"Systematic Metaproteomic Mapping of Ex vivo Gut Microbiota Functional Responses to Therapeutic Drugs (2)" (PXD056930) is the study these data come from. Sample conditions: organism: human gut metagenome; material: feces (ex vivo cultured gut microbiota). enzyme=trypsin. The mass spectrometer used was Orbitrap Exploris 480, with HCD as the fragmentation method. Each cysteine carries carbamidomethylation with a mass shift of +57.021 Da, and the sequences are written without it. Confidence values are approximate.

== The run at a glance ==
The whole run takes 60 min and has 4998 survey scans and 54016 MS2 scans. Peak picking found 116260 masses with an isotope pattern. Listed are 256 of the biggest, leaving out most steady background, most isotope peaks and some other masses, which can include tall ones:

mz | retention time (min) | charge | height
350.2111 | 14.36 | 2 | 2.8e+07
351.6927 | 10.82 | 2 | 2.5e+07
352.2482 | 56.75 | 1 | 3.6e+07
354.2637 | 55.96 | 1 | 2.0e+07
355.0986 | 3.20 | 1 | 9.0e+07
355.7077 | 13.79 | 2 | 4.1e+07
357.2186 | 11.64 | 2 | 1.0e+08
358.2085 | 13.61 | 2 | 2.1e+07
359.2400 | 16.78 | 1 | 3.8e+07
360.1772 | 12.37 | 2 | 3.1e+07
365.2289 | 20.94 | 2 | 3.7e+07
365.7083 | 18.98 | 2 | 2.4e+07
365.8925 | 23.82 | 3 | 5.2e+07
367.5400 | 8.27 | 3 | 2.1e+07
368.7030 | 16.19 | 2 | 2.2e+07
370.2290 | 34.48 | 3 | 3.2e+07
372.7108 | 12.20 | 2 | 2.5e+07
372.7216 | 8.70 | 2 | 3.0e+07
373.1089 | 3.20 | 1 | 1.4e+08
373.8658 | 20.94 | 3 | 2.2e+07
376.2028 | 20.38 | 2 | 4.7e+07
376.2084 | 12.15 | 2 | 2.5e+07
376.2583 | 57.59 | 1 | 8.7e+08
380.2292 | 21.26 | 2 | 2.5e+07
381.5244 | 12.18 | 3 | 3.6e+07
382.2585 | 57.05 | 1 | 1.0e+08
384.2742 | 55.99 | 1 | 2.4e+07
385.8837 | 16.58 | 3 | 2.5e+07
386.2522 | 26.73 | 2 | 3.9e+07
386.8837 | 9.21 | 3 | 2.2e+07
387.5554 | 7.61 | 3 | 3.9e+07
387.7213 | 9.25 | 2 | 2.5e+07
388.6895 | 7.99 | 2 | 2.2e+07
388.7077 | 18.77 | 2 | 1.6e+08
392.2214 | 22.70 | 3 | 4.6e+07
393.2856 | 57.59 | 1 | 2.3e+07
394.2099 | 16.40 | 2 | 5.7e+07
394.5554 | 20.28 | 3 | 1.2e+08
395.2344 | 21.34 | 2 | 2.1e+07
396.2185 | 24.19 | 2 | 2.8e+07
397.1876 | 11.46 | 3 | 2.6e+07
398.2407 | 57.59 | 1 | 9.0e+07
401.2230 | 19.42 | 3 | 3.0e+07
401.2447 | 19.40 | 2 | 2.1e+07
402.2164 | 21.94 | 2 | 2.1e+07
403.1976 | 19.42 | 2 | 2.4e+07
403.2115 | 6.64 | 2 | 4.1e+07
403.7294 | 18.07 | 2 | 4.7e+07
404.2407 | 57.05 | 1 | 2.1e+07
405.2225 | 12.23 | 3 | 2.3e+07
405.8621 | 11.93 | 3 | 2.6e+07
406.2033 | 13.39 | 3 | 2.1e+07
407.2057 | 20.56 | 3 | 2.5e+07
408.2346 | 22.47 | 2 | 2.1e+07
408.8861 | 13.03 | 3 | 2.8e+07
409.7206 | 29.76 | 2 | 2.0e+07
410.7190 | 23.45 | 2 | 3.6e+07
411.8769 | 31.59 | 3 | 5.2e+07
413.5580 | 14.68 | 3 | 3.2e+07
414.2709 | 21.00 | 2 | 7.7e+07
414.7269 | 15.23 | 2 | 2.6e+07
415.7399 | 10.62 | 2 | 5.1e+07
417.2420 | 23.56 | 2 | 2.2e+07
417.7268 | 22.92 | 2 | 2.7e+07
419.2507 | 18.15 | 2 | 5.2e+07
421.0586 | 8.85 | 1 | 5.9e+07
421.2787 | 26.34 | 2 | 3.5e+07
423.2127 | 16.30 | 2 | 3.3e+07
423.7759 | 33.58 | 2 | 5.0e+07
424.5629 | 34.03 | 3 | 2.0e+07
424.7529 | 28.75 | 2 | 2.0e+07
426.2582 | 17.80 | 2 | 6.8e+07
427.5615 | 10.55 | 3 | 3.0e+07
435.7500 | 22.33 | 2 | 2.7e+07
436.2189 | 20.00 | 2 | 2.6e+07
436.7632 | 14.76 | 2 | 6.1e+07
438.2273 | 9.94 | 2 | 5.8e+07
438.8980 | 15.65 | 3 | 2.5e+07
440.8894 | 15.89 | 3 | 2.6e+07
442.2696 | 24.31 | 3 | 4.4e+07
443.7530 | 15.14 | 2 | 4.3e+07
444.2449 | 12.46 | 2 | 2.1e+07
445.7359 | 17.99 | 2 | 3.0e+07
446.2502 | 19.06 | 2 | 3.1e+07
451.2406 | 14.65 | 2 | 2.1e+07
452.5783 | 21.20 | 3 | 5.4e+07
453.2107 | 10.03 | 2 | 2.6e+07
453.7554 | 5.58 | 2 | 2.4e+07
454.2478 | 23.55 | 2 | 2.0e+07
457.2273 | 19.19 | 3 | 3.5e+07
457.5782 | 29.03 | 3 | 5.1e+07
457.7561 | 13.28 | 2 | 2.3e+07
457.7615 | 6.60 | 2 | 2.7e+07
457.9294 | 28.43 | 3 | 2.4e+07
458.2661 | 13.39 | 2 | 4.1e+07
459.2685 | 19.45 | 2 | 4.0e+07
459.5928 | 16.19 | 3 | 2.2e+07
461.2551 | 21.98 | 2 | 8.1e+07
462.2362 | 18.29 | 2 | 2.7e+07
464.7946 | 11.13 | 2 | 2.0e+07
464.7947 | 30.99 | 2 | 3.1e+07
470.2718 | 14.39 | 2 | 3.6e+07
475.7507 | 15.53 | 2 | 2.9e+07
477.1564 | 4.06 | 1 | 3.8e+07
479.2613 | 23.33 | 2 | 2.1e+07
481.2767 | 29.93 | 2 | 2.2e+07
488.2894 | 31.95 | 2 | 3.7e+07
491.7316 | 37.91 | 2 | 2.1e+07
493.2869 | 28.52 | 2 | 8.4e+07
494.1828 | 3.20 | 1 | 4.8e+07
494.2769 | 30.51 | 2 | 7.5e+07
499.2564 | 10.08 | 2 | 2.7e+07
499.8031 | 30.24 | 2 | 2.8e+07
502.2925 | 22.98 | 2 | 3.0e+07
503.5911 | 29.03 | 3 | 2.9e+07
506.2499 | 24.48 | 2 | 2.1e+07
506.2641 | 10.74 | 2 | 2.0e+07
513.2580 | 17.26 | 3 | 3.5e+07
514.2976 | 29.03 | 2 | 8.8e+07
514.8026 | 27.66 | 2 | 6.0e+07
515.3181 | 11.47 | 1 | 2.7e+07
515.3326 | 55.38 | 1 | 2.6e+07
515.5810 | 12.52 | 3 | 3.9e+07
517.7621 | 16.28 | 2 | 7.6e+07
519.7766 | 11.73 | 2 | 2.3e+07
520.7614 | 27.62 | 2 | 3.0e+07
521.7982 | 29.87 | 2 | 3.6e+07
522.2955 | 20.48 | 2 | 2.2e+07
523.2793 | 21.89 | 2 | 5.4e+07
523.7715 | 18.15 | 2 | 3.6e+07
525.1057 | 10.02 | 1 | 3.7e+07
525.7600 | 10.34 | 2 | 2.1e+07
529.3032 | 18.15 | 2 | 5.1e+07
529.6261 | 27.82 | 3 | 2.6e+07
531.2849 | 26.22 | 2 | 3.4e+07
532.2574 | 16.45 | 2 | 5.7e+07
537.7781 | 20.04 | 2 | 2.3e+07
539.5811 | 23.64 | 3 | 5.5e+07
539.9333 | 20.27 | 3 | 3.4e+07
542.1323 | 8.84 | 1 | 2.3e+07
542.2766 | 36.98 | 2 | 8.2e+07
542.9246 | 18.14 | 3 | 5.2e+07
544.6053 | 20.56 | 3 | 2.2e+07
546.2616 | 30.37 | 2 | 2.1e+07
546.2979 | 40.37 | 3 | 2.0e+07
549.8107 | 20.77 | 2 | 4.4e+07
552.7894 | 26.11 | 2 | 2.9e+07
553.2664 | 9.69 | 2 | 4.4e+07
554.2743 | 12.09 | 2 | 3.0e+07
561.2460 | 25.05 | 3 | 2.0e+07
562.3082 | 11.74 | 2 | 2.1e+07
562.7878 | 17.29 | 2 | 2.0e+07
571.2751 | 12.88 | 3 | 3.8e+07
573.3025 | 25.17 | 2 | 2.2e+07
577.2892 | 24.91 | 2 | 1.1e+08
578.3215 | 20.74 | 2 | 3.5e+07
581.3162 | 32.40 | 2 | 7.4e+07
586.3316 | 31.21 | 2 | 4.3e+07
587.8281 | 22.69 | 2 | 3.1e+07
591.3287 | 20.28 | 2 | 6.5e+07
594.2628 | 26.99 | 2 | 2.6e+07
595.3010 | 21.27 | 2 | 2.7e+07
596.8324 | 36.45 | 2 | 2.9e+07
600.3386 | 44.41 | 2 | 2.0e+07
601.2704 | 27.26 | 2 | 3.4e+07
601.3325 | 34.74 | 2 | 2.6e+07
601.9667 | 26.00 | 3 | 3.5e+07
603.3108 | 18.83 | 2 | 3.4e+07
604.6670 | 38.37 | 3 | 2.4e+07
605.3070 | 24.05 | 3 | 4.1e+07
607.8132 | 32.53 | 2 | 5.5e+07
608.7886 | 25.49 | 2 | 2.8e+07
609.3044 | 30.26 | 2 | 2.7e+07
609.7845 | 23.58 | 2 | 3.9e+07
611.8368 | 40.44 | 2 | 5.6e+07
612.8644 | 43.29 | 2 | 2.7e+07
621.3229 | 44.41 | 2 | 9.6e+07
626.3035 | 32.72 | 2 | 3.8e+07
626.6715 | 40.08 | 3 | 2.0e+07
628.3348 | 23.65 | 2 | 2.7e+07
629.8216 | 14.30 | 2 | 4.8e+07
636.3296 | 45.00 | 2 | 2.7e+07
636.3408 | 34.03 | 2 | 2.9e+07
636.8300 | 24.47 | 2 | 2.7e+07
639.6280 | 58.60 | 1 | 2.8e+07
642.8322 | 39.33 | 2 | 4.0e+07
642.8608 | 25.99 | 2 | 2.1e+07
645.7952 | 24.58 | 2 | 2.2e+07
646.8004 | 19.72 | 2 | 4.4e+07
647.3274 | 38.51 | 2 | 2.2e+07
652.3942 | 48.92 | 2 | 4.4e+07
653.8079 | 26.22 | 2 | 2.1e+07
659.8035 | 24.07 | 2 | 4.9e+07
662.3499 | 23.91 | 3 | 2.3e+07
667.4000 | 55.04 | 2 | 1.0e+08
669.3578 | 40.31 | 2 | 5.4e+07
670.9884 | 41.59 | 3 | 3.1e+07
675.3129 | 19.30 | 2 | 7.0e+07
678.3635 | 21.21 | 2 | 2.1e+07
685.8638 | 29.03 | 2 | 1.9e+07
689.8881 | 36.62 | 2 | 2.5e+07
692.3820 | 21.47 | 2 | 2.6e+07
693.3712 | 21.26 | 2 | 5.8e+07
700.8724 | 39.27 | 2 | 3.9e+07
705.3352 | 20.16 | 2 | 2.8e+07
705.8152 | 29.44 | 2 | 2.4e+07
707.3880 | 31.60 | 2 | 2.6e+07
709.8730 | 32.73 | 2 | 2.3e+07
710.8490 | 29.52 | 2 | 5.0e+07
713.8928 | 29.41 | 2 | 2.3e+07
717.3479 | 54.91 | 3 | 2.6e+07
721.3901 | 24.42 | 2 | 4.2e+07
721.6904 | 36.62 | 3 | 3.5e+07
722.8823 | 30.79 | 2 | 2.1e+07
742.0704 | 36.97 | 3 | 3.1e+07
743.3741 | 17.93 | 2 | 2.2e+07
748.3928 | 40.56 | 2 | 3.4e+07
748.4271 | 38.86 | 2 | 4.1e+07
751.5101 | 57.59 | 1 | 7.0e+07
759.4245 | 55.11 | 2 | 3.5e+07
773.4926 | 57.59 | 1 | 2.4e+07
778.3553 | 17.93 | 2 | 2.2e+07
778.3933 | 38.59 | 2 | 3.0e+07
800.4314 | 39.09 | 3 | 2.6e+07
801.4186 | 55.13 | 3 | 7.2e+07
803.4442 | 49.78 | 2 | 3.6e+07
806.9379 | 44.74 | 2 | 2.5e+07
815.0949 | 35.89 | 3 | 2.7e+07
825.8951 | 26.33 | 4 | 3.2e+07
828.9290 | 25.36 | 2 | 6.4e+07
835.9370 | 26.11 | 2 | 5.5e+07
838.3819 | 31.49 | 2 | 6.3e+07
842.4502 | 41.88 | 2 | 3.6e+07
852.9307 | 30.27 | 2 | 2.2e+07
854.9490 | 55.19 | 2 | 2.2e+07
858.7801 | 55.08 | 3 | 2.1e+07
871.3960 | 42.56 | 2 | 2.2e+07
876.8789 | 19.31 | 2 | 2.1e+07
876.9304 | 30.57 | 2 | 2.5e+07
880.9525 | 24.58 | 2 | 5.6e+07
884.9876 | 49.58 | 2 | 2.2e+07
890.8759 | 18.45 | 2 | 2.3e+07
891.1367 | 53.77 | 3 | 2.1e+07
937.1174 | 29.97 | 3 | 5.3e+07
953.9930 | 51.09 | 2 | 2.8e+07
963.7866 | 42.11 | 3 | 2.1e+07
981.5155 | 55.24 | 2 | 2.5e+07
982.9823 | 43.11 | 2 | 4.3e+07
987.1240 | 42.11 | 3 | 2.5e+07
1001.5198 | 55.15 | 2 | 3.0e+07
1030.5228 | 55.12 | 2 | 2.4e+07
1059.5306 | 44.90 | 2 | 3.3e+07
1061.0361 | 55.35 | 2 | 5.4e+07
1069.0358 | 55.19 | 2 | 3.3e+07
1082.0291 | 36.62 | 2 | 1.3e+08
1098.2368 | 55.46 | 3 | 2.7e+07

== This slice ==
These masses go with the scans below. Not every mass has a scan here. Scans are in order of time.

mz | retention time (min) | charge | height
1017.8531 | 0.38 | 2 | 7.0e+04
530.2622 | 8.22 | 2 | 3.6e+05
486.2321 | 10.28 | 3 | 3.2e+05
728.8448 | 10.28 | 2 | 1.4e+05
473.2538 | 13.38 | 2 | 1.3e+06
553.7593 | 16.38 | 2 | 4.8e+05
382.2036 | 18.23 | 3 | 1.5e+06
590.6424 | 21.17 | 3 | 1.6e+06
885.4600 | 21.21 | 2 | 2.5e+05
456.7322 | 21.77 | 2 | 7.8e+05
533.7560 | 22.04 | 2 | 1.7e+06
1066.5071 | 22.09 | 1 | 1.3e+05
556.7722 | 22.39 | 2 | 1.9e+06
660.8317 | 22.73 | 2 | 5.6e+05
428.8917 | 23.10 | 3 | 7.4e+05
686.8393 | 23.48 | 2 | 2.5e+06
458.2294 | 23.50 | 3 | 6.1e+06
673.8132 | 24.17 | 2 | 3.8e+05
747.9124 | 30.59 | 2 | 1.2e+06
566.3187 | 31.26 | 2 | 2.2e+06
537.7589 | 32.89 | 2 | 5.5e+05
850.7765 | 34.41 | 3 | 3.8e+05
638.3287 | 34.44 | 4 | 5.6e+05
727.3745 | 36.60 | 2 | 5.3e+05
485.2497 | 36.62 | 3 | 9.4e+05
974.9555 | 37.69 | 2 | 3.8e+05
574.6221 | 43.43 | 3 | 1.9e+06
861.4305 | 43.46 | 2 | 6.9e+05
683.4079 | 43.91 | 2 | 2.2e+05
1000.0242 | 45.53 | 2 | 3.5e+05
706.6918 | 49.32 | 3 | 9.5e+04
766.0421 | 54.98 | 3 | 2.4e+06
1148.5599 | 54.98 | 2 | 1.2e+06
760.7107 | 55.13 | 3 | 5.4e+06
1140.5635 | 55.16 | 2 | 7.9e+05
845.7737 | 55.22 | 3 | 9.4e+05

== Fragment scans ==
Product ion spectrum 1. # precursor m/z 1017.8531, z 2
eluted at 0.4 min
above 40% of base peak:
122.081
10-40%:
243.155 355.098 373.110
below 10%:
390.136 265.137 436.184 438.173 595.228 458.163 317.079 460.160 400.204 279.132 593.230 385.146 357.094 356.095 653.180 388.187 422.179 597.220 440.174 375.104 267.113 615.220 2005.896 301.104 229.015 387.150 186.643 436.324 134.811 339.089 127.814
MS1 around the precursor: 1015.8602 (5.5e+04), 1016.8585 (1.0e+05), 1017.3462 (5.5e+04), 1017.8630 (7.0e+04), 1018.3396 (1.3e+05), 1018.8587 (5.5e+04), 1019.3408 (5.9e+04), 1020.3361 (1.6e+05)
Candidate: unidentified

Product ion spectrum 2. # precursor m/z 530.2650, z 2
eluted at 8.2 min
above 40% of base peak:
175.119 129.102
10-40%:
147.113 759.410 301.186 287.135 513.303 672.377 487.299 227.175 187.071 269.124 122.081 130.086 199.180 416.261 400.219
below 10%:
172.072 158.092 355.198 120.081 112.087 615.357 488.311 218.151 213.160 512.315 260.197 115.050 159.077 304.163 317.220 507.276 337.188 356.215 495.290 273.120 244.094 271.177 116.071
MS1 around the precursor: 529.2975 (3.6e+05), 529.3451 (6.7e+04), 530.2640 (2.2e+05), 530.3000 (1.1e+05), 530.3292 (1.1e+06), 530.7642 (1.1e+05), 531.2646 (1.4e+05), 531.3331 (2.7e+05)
Candidate: GGGESGQAGAIR
Assignment confidence: almost certain, 99%
Annotated peaks: 112.087 immonium R-NH3 | 115.050 b2 | 158.092 y1-NH3 | 172.072 b3 | 175.119 y1 | 244.094 internal GGE | 271.177 y2-NH3 | 273.120 internal SGQ | 416.261 y4 | 487.299 y5 | 615.357 y6 | 672.377 y7 | 759.410 y8

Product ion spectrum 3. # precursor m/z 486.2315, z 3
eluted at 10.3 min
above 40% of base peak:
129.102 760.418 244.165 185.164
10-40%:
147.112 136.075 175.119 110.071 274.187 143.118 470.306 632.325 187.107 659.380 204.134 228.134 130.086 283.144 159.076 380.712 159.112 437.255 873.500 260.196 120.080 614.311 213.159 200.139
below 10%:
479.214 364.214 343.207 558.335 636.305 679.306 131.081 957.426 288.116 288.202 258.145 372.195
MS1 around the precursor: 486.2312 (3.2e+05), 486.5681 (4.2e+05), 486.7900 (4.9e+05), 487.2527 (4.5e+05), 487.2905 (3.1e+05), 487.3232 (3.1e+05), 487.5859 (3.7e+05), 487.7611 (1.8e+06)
Candidate: VSAELHQQCAEGK
Assignment confidence: almost certain, 99%
Annotated peaks: 110.071 immonium H | 129.102 y1-H2O | 130.086 y1-NH3 | 147.112 y1 | 159.112 a2 | 187.107 b2 | 204.134 y2 | 258.145 b3 | 479.214 y8^2 | 679.306 y12^2 | 957.426 y8

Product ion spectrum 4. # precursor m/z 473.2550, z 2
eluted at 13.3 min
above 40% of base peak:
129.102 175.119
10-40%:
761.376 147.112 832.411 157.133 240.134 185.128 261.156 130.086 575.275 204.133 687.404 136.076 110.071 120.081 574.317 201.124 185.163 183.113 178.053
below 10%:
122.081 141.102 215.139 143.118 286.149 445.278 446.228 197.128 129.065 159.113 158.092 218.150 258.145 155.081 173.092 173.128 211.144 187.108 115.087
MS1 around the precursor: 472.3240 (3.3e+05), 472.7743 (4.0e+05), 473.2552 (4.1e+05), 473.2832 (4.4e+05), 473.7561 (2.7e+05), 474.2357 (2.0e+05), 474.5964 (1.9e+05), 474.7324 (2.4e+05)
Candidate: IASVEEAAR
Assignment confidence: highly likely, 90%
Annotated peaks: 157.133 a2 | 158.092 y1-NH3 | 175.119 y1 | 185.128 b2 | 240.134 internal ASV-H2O | 258.145 internal ASV | 446.228 y4 | 575.275 y5 | 761.376 y7 | 832.411 y8

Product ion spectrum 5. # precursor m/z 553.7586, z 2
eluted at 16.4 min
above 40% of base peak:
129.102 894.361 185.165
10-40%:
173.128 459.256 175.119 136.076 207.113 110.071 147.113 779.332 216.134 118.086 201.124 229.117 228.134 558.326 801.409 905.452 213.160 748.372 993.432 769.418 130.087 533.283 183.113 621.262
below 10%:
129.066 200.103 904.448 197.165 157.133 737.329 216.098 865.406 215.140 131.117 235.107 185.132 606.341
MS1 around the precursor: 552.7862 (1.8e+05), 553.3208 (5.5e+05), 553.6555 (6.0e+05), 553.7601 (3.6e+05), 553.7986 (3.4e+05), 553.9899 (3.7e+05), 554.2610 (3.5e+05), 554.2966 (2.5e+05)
Candidate: IVDSAAEMDR
Assignment confidence: almost certain, 99%
Annotated peaks: 175.119 y1 | 185.165 a2 | 213.160 b2 | 621.262 y5 | 779.332 y7 | 894.361 y8 | 993.432 y9

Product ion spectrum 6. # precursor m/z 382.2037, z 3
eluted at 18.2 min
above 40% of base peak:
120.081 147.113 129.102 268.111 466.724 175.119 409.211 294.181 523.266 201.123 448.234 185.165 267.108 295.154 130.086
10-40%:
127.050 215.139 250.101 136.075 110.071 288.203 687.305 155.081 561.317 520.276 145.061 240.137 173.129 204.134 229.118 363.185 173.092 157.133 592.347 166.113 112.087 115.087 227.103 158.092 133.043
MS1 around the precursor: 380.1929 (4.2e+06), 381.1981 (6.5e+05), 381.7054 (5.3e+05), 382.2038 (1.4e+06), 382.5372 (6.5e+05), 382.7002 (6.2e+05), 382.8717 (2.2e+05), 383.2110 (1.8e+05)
Candidate: VLDIDEERR
Assignment confidence: almost certain, 99%
Annotated peaks: 112.087 immonium R-NH3 | 158.092 y1-NH3 | 166.113 y2^2 | 175.119 y1 | 185.165 a2 | 295.154 y4^2 | 409.211 y6^2 | 466.724 y7^2 | 523.266 y8^2 | 687.305 y5-NH3

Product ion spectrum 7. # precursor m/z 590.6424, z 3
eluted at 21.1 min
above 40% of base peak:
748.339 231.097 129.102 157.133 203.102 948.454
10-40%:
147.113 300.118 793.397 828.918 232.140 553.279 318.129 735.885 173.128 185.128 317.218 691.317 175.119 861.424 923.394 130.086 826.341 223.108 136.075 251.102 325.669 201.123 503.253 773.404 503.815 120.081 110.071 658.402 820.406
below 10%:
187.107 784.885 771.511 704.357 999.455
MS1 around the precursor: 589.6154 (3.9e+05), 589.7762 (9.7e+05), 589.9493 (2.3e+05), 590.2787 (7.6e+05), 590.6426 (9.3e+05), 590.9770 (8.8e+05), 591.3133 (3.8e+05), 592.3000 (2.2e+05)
Candidate: LADLRGQNEDQNVGIK
Assignment confidence: highly likely, 90%
Annotated peaks: 129.102 y1-H2O | 130.086 y1-NH3 | 147.113 y1 | 157.133 a2 | 185.128 b2 | 317.218 y3 | 735.885 y13^2 | 784.885 y14-NH3^2 | 793.397 y14^2 | 820.406 y15-NH3^2 | 828.918 y15^2

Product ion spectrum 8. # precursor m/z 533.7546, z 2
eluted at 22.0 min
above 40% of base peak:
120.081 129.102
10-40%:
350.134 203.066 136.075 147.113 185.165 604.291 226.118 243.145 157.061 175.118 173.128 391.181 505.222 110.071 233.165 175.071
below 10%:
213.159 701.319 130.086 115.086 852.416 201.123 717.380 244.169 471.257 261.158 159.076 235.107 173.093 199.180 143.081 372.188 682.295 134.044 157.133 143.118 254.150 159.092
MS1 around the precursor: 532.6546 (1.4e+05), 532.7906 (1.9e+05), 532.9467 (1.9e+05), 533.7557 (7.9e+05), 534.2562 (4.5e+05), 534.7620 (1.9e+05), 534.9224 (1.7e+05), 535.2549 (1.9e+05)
Candidate: SDFLVNKED
Assignment confidence: almost certain, 99%
Annotated peaks: 120.081 immonium F | 134.044 y1 | 175.071 a2 | 203.066 b2 | 350.134 b3 | 372.188 internal NKE | 391.181 y3 | 471.257 internal VNKE | 505.222 y4 | 604.291 y5 | 717.380 y6

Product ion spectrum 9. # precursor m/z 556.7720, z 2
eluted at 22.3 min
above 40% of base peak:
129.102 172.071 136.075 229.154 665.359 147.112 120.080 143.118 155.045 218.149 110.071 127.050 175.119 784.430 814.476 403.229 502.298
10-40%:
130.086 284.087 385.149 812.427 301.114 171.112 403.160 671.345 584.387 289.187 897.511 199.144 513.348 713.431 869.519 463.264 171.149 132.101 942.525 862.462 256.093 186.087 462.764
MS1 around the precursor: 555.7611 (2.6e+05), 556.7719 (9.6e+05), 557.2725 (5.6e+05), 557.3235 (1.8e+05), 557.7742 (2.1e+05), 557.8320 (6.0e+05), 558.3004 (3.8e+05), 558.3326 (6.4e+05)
Candidate: GNEFYVNAAK
Assignment confidence: almost certain, 99%
Annotated peaks: 120.080 immonium F | 129.102 y1-H2O | 130.086 y1-NH3 | 136.075 immonium Y | 147.112 y1 | 155.045 b2-NH3 | 172.071 b2 | 186.087 internal NA | 218.149 y2 | 284.087 b3-NH3 | 289.187 y3 | 301.114 b3 | 403.229 y4 | 502.298 y5 | 665.359 y6 | 812.427 y7

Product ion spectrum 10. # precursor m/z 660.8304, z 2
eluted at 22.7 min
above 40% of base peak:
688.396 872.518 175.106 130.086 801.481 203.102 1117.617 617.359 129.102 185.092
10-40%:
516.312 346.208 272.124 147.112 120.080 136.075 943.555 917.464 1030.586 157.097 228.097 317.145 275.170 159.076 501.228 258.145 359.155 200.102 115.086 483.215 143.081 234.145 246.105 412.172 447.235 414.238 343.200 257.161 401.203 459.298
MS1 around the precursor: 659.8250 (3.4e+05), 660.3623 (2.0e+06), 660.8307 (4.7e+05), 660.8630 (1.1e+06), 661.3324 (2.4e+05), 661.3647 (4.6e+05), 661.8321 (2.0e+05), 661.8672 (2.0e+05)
Candidate: AAGGFGANNDLVSK
Assignment confidence: highly likely, 85%
Annotated peaks: 115.086 a2 | 120.080 immonium F | 129.102 y1-H2O | 130.086 y1-NH3 | 143.081 b2 | 147.112 y1 | 200.102 b3 | 234.145 y2 | 917.464 y9

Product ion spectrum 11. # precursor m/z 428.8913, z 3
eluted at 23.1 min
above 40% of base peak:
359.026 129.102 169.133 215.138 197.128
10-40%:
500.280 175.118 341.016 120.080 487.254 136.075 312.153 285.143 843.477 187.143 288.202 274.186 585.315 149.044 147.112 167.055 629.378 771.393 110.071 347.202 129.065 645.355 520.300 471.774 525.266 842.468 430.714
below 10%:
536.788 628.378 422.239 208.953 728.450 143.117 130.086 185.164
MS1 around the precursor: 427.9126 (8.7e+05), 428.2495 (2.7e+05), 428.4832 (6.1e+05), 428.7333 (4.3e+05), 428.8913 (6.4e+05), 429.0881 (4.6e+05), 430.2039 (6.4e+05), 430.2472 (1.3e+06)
Candidate: DPVIGRDDEIR
Assignment confidence: almost certain, 99%
Annotated peaks: 175.118 y1 | 288.202 y2 | 312.153 b3 | 430.714 y7^2 | 487.254 y8^2 | 536.788 y9^2 | 585.315 y10^2

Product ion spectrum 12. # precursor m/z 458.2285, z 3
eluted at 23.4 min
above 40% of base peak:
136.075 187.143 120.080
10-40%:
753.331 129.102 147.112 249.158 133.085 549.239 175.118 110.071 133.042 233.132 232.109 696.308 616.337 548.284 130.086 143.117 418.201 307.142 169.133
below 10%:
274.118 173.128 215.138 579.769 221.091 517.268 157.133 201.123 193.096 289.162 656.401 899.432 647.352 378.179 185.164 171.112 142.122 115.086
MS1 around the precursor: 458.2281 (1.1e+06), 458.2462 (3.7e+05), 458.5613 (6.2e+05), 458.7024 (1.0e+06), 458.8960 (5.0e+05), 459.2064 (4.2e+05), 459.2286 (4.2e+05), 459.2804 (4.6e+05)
Candidate: TICVDHVGIACK
Assignment confidence: almost certain, 99%
Annotated peaks: 110.071 immonium H | 129.102 y1-H2O | 130.086 y1-NH3 | 133.042 immonium C(cam) | 147.112 y1 | 187.143 a2 | 215.138 b2 | 307.142 y2 | 378.179 y3 | 548.284 y5 | 579.769 y10^2 | 647.352 y6 | 899.432 y8

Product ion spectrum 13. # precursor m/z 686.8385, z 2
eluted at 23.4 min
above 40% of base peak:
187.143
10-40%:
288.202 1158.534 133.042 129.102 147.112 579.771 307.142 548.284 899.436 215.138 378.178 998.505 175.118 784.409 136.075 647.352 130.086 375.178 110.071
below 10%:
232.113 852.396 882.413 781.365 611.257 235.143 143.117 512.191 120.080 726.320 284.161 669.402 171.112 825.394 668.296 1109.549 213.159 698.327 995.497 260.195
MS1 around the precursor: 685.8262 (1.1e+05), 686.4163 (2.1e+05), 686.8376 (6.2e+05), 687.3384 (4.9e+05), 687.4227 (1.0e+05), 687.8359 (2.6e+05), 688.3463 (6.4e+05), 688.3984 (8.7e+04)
Same neutral mass as scan 12, in a different charge state and at about the same time. Shared peaks include scan 12's b2, y1, y2, y3, y5, y6, y8 and y10^2.
Candidate: TICVDHVGIACK
Assignment confidence: almost certain, 99%
Annotated peaks: 110.071 immonium H | 129.102 y1-H2O | 130.086 y1-NH3 | 133.042 immonium C(cam) | 143.117 internal GI-CO | 147.112 y1 | 171.112 internal GI | 187.143 a2 | 215.138 b2 | 307.142 y2 | 378.178 y3 | 512.191 internal CVDH | 548.284 y5 | 579.771 y10^2 | 647.352 y6 | 698.327 a6 | 726.320 b6 | 784.409 y7 | 825.394 b7 | 882.413 b8 | 899.436 y8 | 995.497 b9 | 998.505 y9 | 1158.534 y10

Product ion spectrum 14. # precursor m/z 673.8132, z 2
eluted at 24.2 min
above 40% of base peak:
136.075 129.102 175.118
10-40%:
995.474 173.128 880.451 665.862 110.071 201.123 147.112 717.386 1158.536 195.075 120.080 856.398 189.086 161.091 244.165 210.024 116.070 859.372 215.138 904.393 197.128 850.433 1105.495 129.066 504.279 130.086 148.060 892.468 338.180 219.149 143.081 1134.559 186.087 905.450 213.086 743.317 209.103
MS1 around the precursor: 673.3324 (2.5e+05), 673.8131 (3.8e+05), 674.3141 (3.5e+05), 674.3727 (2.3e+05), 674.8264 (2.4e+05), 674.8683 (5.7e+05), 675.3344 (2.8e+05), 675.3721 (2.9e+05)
Candidate: STYDYNVEVTR
Assignment confidence: almost certain, 99%
Annotated peaks: 136.075 immonium Y | 161.091 a2 | 175.118 y1 | 189.086 b2 | 504.279 y4 | 717.386 y6 | 880.451 y7 | 995.474 y8 | 1158.536 y9

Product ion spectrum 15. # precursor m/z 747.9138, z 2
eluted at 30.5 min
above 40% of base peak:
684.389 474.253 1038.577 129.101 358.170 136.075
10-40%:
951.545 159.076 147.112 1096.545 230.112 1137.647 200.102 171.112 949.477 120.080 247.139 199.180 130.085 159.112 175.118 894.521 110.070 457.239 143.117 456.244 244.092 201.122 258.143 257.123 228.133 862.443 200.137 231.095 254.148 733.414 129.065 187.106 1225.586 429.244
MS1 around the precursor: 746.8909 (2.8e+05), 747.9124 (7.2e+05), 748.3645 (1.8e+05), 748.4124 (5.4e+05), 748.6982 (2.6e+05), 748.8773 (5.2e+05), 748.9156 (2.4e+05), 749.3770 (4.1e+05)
Candidate: TGAQVSGPIPLPTEK
Assignment confidence: almost certain, 99%
Annotated peaks: 129.065 internal GA | 129.101 y1-H2O | 130.085 y1-NH3 | 147.112 y1 | 159.076 b2 | 159.112 internal VS-CO | 187.106 internal VS | 200.102 internal AQ | 200.137 internal QV-CO | 228.133 internal QV | 230.112 b3 | 231.095 internal TE | 257.123 internal GAQ | 258.143 y2-H2O | 358.170 b4 | 429.244 a5 | 456.244 y4-H2O | 457.239 b5 | 474.253 y4 | 684.389 y6 | 894.521 y8 | 951.545 y9 | 1038.577 y10 | 1137.647 y11

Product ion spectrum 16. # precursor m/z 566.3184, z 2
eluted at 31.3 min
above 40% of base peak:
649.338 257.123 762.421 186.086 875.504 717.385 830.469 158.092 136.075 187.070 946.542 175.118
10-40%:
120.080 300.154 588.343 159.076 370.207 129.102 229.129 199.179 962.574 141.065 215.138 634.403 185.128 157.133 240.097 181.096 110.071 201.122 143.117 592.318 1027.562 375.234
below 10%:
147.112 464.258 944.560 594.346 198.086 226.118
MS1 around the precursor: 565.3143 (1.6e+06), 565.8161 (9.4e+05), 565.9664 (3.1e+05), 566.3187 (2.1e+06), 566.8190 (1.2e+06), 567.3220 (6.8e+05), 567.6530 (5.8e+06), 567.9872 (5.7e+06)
Candidate: NAALLGQAAFR
Assignment confidence: almost certain, 99%
Annotated peaks: 120.080 immonium F | 157.133 internal AL-CO | 158.092 a2 | 175.118 y1 | 185.128 internal AL | 186.086 b2 | 229.129 a3 | 240.097 b3-NH3 | 257.123 b3 | 370.207 b4 | 464.258 y4 | 592.318 y5 | 649.338 y6 | 762.421 y7 | 875.504 y8 | 946.542 y9

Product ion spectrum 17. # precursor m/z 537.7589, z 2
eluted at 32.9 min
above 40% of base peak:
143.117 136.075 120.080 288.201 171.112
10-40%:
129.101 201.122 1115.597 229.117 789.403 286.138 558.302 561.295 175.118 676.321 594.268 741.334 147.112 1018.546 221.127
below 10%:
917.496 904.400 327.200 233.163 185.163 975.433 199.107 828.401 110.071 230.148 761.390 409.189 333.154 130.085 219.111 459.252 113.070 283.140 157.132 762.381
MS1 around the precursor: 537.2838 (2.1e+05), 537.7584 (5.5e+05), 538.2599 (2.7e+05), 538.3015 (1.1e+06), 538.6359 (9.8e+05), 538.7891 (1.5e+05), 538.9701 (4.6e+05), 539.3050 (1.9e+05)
Candidate: VAYFGQMMK
Assignment confidence: almost certain, 99%
Annotated peaks: 120.080 immonium F | 129.101 y1-H2O | 130.085 y1-NH3 | 136.075 immonium Y | 143.117 a2 | 147.112 y1 | 171.112 b2 | 333.154 internal FGQ | 409.189 y3 | 594.268 y5 | 741.334 y6 | 904.400 y7 | 975.433 y8
Apparently also in the isolation window: AVDIVPTKLDGTDLR (3+), giving 175.118 y1 | 286.138 b3 | 288.201 y2 | 561.295 y5 | 676.321 y6 | 789.403 y7 | 917.496 y8 | 1018.546 y9 | 1115.597 y10

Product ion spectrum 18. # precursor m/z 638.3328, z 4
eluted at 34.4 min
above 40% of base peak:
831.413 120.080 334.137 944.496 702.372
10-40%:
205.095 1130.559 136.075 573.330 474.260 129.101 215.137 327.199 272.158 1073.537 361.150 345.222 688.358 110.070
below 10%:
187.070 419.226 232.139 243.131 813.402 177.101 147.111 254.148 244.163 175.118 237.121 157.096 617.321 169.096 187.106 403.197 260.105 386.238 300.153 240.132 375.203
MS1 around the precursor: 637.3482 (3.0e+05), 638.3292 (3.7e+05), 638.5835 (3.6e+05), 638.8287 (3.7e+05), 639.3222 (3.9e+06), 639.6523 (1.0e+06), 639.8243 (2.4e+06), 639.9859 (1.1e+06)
Candidate: VGQPAAPKAEEEKVEAEVAAEAQAK
Assignment confidence: about even, 60%
Annotated peaks: 129.101 a2 | 147.111 y1 | 157.096 b2 | 617.321 y6 | 688.358 y7

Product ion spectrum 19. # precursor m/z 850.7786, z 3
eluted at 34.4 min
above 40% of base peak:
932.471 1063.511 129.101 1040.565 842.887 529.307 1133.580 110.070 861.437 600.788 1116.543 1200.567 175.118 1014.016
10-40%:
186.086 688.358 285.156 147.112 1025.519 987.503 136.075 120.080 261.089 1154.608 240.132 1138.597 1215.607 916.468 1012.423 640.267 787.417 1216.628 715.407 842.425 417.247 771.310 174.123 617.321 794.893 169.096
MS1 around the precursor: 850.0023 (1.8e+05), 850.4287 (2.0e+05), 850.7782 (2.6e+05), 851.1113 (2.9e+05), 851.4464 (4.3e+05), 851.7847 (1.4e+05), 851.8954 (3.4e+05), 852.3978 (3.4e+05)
Candidate: VGQPAAPKAEEEKVEAEVAAEAQAK
Assignment confidence: highly likely, 90%
Annotated peaks: 129.101 a2 | 147.112 y1 | 240.132 internal PAA | 285.156 b3 | 417.247 y4 | 617.321 y6 | 688.358 y7 | 787.417 y8 | 916.468 y9 | 932.471 b10-NH3 | 987.503 y10 | 1014.016 y19^2 | 1116.543 y11 | 1133.580 y22^2 | 1215.607 y12
Apparently also in the isolation window: GQMGATNPLDSVPGSIR (2+), giving 175.118 y1 | 186.086 b2 | 529.307 y5 | 715.407 y7 | 1040.565 y10 | 1154.608 y11

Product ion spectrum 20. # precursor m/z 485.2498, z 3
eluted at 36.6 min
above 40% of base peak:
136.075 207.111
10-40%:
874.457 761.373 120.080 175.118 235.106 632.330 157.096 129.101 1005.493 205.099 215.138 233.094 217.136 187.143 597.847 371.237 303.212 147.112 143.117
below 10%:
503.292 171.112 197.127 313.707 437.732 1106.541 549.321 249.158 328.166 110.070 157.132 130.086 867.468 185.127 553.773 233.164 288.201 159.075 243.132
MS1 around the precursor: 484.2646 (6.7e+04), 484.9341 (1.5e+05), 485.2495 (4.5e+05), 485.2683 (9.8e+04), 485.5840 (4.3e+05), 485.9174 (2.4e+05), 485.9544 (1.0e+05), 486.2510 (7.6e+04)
Candidate: AYLTMLEEAEKR
Assignment confidence: almost certain, 99%
Annotated peaks: 136.075 immonium Y | 175.118 y1 | 187.143 internal LT-CO | 197.127 internal LT-H2O | 205.099 internal TM-CO | 207.111 a2 | 215.138 internal LT | 233.094 internal TM | 235.106 b2 | 243.132 internal LE | 303.212 y2 | 437.732 y7^2 | 503.292 y4 | 553.773 y9^2 | 632.330 y5 | 761.373 y6 | 874.457 y7 | 1005.493 y8 | 1106.541 y9

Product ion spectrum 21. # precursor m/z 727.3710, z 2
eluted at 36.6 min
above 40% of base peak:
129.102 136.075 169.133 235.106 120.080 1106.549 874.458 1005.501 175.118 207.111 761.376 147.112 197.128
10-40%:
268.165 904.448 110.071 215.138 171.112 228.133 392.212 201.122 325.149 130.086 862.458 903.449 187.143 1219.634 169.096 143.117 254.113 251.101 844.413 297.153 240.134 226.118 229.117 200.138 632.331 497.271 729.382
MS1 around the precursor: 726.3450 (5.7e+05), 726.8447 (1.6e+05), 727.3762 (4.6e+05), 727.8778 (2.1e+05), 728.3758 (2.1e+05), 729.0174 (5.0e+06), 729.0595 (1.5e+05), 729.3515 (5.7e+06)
Same neutral mass as scan 20, in a different charge state and at about the same time. Shared peaks include scan 20's b2, y1, y5, y6, y7, y8 and y9.
Candidate: AYLTMLEEAEKR
Assignment confidence: almost certain, 99%
Annotated peaks: 136.075 immonium Y | 175.118 y1 | 207.111 a2 | 235.106 b2 | 632.331 y5 | 761.376 y6 | 874.458 y7 | 1005.501 y8 | 1106.549 y9 | 1219.634 y10

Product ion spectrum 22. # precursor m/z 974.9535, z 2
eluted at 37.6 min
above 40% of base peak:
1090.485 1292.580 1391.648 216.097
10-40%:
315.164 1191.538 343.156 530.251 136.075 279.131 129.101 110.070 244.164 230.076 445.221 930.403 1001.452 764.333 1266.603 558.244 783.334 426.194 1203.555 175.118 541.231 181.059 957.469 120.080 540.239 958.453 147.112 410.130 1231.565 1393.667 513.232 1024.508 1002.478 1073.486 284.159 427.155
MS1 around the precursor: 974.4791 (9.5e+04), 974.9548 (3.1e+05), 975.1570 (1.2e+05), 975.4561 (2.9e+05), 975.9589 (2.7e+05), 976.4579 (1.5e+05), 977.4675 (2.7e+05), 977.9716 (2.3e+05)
Candidate: SQN(deam)GGIVTTPTQGFDHFAA
Assignment confidence: highly likely, 85%
Annotated peaks: 110.070 immonium H | 120.080 immonium F | 216.097 b2 | 230.076 internal N(deam)GG | 343.156 internal N(deam)GGI | 427.155 b5-H2O | 445.221 y4 | 530.251 a6 | 540.239 b6-H2O | 541.231 b6-NH3 | 558.244 b6 | 764.333 y7 | 1090.485 y10 | 1191.538 y11 | 1292.580 y12 | 1391.648 y13

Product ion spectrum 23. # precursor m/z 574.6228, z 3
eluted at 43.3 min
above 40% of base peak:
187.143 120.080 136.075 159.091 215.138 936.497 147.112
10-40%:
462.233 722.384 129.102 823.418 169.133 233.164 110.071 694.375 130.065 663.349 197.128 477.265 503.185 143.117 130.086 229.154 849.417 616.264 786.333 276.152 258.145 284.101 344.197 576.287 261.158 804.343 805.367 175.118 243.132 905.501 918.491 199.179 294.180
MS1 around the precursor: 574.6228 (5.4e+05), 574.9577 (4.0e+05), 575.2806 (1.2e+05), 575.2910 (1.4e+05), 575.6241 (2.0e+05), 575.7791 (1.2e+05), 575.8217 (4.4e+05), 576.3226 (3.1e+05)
Candidate: YSDHISTPVFLWEK
Assignment confidence: almost certain, 99%
Annotated peaks: 110.071 immonium H | 120.080 immonium F | 129.102 y1-H2O | 130.065 y2-NH3^2 | 130.086 y1-NH3 | 136.075 immonium Y | 147.112 y1 | 159.091 immonium W | 169.133 internal PV-CO | 197.128 internal PV | 233.164 internal FL-CO | 258.145 y2-H2O | 261.158 internal FL | 276.152 y2 | 344.197 internal PVF | 462.233 y3 | 503.185 b4 | 616.264 b5 | 722.384 y5 | 786.333 b7-H2O | 804.343 b7 | 918.491 y7

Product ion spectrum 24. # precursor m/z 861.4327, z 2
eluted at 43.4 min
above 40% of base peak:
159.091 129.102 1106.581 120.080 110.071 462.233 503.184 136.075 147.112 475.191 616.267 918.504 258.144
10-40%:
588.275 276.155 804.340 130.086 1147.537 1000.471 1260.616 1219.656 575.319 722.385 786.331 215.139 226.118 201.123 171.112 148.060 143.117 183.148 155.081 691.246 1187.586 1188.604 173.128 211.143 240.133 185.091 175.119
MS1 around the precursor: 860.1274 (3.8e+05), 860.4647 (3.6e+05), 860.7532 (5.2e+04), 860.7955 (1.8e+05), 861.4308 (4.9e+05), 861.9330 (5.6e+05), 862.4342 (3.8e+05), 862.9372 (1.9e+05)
The same neutral mass as scan 23, at another charge and at about the same time. Recurring here: scan 23's b4, b5, b7, y1, y2, y3, y5 and y7.
Candidate: YSDHISTPVFLWEK
Assignment confidence: almost certain, 99%
Annotated peaks: 110.071 immonium H | 120.080 immonium F | 129.102 y1-H2O | 130.086 y1-NH3 | 136.075 immonium Y | 147.112 y1 | 159.091 immonium W | 173.128 internal IS-CO | 201.123 internal IS | 258.144 y2-H2O | 276.155 y2 | 462.233 y3 | 475.191 a4 | 503.184 b4 | 575.319 y4 | 588.275 a5 | 616.267 b5 | 722.385 y5 | 786.331 b7-H2O | 804.340 b7 | 918.504 y7 | 1000.471 b9 | 1106.581 y9 | 1147.537 b10 | 1219.656 y10 | 1260.616 b11

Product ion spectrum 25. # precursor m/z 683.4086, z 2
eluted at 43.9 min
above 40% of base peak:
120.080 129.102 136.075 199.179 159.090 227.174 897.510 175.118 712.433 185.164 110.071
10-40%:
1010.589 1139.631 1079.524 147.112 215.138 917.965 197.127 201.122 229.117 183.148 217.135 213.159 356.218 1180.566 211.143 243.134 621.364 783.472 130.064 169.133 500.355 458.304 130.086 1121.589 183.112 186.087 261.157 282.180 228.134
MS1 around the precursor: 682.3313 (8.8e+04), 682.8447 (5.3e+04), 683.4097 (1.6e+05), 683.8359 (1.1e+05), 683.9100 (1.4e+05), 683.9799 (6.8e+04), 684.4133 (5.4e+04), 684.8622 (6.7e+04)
Candidate: LLELNAPDIIVR
Assignment confidence: almost certain, 99%
Annotated peaks: 175.118 y1 | 199.179 a2 | 227.174 b2 | 356.218 b3 | 500.355 y4 | 712.433 y6 | 783.472 y7 | 897.510 y8 | 1010.589 y9 | 1139.631 y10

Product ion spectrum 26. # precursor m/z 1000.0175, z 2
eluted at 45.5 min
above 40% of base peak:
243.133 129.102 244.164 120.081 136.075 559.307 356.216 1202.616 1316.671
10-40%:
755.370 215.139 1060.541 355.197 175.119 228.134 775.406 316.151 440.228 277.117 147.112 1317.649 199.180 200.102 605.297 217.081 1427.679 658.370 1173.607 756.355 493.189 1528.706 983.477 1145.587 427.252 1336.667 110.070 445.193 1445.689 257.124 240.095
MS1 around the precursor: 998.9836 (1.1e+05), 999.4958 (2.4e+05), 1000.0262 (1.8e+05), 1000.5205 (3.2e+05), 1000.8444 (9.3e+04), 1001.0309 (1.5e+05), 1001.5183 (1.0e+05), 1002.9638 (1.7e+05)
Candidate: LELAQQNGFPGWVSVEPK
Assignment confidence: almost certain, 99%
Annotated peaks: 120.081 immonium F | 129.102 y1-H2O | 147.112 y1 | 200.102 internal AQ | 215.139 a2 | 243.133 b2 | 244.164 y2 | 257.124 internal QQ | 316.151 internal SVE | 355.197 y3-H2O | 356.216 b3 | 427.252 b4 | 440.228 internal PGWV | 559.307 y5 | 658.370 y6 | 1145.587 y10 | 1202.616 y11 | 1316.671 y12 | 1427.679 y13-NH3

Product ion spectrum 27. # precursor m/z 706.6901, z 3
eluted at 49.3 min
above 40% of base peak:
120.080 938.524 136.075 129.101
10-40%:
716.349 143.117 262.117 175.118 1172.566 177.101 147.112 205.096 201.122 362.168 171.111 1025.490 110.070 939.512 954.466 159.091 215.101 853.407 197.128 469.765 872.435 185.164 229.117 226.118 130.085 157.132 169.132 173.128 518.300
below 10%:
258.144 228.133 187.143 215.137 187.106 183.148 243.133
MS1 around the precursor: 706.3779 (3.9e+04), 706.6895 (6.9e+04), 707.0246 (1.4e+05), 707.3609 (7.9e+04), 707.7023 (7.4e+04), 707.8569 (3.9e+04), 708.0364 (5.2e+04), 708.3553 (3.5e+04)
Candidate: GFGISGGIGSLFATHPSIEDR
Assignment confidence: highly likely, 90%
Annotated peaks: 110.070 immonium H | 120.080 immonium F | 143.117 internal GI-CO | 171.111 internal GI | 173.128 internal IS-CO | 175.118 y1 | 177.101 a2 | 201.122 internal IS | 205.096 b2 | 215.137 internal IE-CO | 228.133 internal GGI | 243.133 internal IE | 258.144 internal GIS | 262.117 b3 | 716.349 y6 | 853.407 y7 | 872.435 y17^2 | 954.466 y8 | 1025.490 y9 | 1172.566 y10

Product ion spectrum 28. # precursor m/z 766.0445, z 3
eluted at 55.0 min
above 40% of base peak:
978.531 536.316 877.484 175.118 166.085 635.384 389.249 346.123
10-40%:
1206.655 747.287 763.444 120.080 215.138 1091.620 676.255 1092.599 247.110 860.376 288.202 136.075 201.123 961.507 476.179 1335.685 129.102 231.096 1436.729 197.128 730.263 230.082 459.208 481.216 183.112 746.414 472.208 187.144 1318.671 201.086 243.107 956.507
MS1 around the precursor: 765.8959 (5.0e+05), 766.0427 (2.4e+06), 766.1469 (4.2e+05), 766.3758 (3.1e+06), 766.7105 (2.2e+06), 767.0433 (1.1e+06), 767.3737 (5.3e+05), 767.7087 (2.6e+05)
Candidate: VM(ox)NDAEALTEDLTNQVFTIR
Assignment confidence: almost certain, 99%
Annotated peaks: 120.080 immonium F | 175.118 y1 | 183.112 b2-CH4SO | 187.144 internal LT-CO | 197.128 internal LT-H2O | 201.086 internal AE | 215.138 internal LT | 231.096 internal TE | 243.107 internal NQ | 247.110 b2 | 288.202 y2 | 346.123 internal TED | 389.249 y3 | 459.208 internal LTED | 476.179 b4 | 536.316 y4 | 635.384 y5 | 676.255 b6 | 730.263 b7-NH3 | 746.414 y6-NH3 | 747.287 b7 | 763.444 y6 | 860.376 b8 | 877.484 y7 | 961.507 y8-NH3 | 978.531 y8 | 1091.620 y9 | 1335.685 y11 | 1436.729 y12

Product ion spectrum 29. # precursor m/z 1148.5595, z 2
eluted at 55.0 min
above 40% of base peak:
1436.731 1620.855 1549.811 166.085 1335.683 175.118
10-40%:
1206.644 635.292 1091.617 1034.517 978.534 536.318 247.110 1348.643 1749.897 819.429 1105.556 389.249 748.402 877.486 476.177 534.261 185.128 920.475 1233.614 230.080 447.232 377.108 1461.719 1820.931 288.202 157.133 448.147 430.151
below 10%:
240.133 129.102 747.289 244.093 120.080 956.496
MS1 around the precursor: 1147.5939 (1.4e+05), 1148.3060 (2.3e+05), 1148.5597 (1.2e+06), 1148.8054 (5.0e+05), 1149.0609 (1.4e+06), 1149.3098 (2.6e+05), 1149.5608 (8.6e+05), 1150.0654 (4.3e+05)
The same neutral mass as scan 28, at another charge and at about the same time. Recurring here: scan 28's y2, y3, y4, y7, y8, y9, y11 and y12.
Candidate: VM(ox)NDAEALTEDLTNQVFTIR
Assignment confidence: almost certain, 99%
Annotated peaks: 120.080 immonium F | 157.133 internal AL-CO | 175.118 y1 | 185.128 internal AL | 247.110 b2 | 288.202 y2 | 377.108 internal M(ox)ND | 389.249 y3 | 430.151 internal NDAE | 448.147 internal M(ox)NDA | 476.177 b4 | 536.318 y4 | 747.289 b7 | 877.486 y7 | 978.534 y8 | 1091.617 y9 | 1206.644 y10 | 1335.683 y11 | 1436.731 y12 | 1549.811 y13 | 1620.855 y14 | 1749.897 y15 | 1820.931 y16

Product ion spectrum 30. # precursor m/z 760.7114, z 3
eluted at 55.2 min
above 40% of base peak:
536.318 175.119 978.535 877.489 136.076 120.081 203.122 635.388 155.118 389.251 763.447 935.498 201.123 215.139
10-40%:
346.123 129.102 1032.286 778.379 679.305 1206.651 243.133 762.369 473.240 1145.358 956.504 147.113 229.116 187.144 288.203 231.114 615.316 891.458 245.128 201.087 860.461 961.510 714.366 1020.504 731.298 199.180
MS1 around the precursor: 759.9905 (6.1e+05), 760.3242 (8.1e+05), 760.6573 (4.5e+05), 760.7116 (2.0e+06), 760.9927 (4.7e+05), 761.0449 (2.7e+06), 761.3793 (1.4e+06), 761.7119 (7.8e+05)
Relative to scan 29, this peptide measures about 15.99 Da lighter. The peaks in common include scan 29's y1, y2, y3, y4, y7, y8 and y10. Moved by the same mass: that scan's b2 to 231.114, b7 to 731.298.
Candidate: VMNDAEALTEDLTNQVFTIR
Assignment confidence: almost certain, 99%
Annotated peaks: 120.081 immonium F | 175.119 y1 | 187.144 internal LT-CO | 201.087 internal AE | 201.123 internal DL-CO | 203.122 a2 | 215.139 internal LT | 229.116 internal DL | 231.114 b2 | 288.203 y2 | 346.123 internal TED | 389.251 y3 | 536.318 y4 | 635.388 y5 | 731.298 b7 | 763.447 y6 | 860.461 y7-NH3 | 877.489 y7 | 961.510 y8-NH3 | 978.535 y8 | 1206.651 y10

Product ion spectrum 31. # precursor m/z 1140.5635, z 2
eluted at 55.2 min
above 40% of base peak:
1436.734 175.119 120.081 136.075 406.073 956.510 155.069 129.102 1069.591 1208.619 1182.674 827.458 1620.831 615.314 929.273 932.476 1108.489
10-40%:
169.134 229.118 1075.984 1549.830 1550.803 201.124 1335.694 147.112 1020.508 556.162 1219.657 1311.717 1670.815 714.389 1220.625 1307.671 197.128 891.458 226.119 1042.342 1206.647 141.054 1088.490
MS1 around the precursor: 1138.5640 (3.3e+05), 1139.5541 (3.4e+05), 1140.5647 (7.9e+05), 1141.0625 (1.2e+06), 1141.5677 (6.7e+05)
Compared with scan 29, the neutral mass is about 15.99 Da lighter. Recurring here: scan 29's y1, y10, y11, y12, y13 and y14.
Candidate: VMNDAEALTEDLTNQVFTIR
Assignment confidence: highly likely, 90%
Annotated peaks: 120.081 immonium F | 175.119 y1 | 1206.647 y10 | 1335.694 y11 | 1436.734 y12 | 1549.830 y13 | 1620.831 y14

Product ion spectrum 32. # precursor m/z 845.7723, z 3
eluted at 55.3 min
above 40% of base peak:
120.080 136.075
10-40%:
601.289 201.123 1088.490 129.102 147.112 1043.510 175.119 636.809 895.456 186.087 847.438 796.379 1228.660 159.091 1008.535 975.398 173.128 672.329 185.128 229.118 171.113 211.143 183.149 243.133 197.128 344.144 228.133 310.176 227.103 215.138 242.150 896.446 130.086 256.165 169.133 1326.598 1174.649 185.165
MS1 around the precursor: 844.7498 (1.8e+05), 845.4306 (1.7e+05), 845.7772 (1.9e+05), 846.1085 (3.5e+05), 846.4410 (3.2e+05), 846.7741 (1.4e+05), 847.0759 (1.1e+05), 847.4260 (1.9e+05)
Candidate: VAVM(ox)QDEEGLIAAALLVSNDAVYK
Assignment confidence: highly likely, 90%
Annotated peaks: 129.102 y1-H2O | 130.086 y1-NH3 | 136.075 immonium Y | 147.112 y1 | 171.113 b2 | 256.165 internal IAA | 310.176 y2 | 796.379 y7 | 895.456 y8 | 975.398 b9 | 1008.535 y9 | 1088.490 b10 | 1174.649 y11-H2O

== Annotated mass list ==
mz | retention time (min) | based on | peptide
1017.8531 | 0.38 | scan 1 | not assigned
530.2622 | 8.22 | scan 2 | GGGESGQAGAIR
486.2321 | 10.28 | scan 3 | VSAELHQQCAEGK
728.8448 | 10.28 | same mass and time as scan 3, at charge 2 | VSAELHQQCAEGK
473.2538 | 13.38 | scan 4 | IASVEEAAR
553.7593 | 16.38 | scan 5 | IVDSAAEMDR
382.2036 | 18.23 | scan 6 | VLDIDEERR
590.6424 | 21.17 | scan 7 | LADLRGQNEDQNVGIK
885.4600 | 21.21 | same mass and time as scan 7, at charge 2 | LADLRGQNEDQNVGIK
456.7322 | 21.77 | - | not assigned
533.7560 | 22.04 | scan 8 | SDFLVNKED
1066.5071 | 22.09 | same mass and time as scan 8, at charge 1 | SDFLVNKED
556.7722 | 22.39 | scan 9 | GNEFYVNAAK
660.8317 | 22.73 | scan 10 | AAGGFGANNDLVSK
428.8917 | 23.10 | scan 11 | DPVIGRDDEIR
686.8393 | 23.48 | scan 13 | TICVDHVGIACK
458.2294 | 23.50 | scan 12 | TICVDHVGIACK
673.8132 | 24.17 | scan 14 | STYDYNVEVTR
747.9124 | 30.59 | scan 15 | TGAQVSGPIPLPTEK
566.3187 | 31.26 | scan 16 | NAALLGQAAFR
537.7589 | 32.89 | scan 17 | VAYFGQMMK
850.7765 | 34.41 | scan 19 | VGQPAAPKAEEEKVEAEVAAEAQAK
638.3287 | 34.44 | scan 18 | VGQPAAPKAEEEKVEAEVAAEAQAK (uncertain)
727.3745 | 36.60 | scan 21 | AYLTMLEEAEKR
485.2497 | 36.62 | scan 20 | AYLTMLEEAEKR
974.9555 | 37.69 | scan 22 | SQN(deam)GGIVTTPTQGFDHFAA
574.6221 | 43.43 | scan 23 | YSDHISTPVFLWEK
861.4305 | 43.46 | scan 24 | YSDHISTPVFLWEK
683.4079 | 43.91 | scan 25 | LLELNAPDIIVR
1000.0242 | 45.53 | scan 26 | LELAQQNGFPGWVSVEPK
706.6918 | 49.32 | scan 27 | GFGISGGIGSLFATHPSIEDR
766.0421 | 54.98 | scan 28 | VM(ox)NDAEALTEDLTNQVFTIR
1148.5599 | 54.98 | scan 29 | VM(ox)NDAEALTEDLTNQVFTIR
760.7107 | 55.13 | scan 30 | VMNDAEALTEDLTNQVFTIR
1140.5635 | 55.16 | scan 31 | VMNDAEALTEDLTNQVFTIR
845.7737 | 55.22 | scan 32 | VAVM(ox)QDEEGLIAAALLVSNDAVYK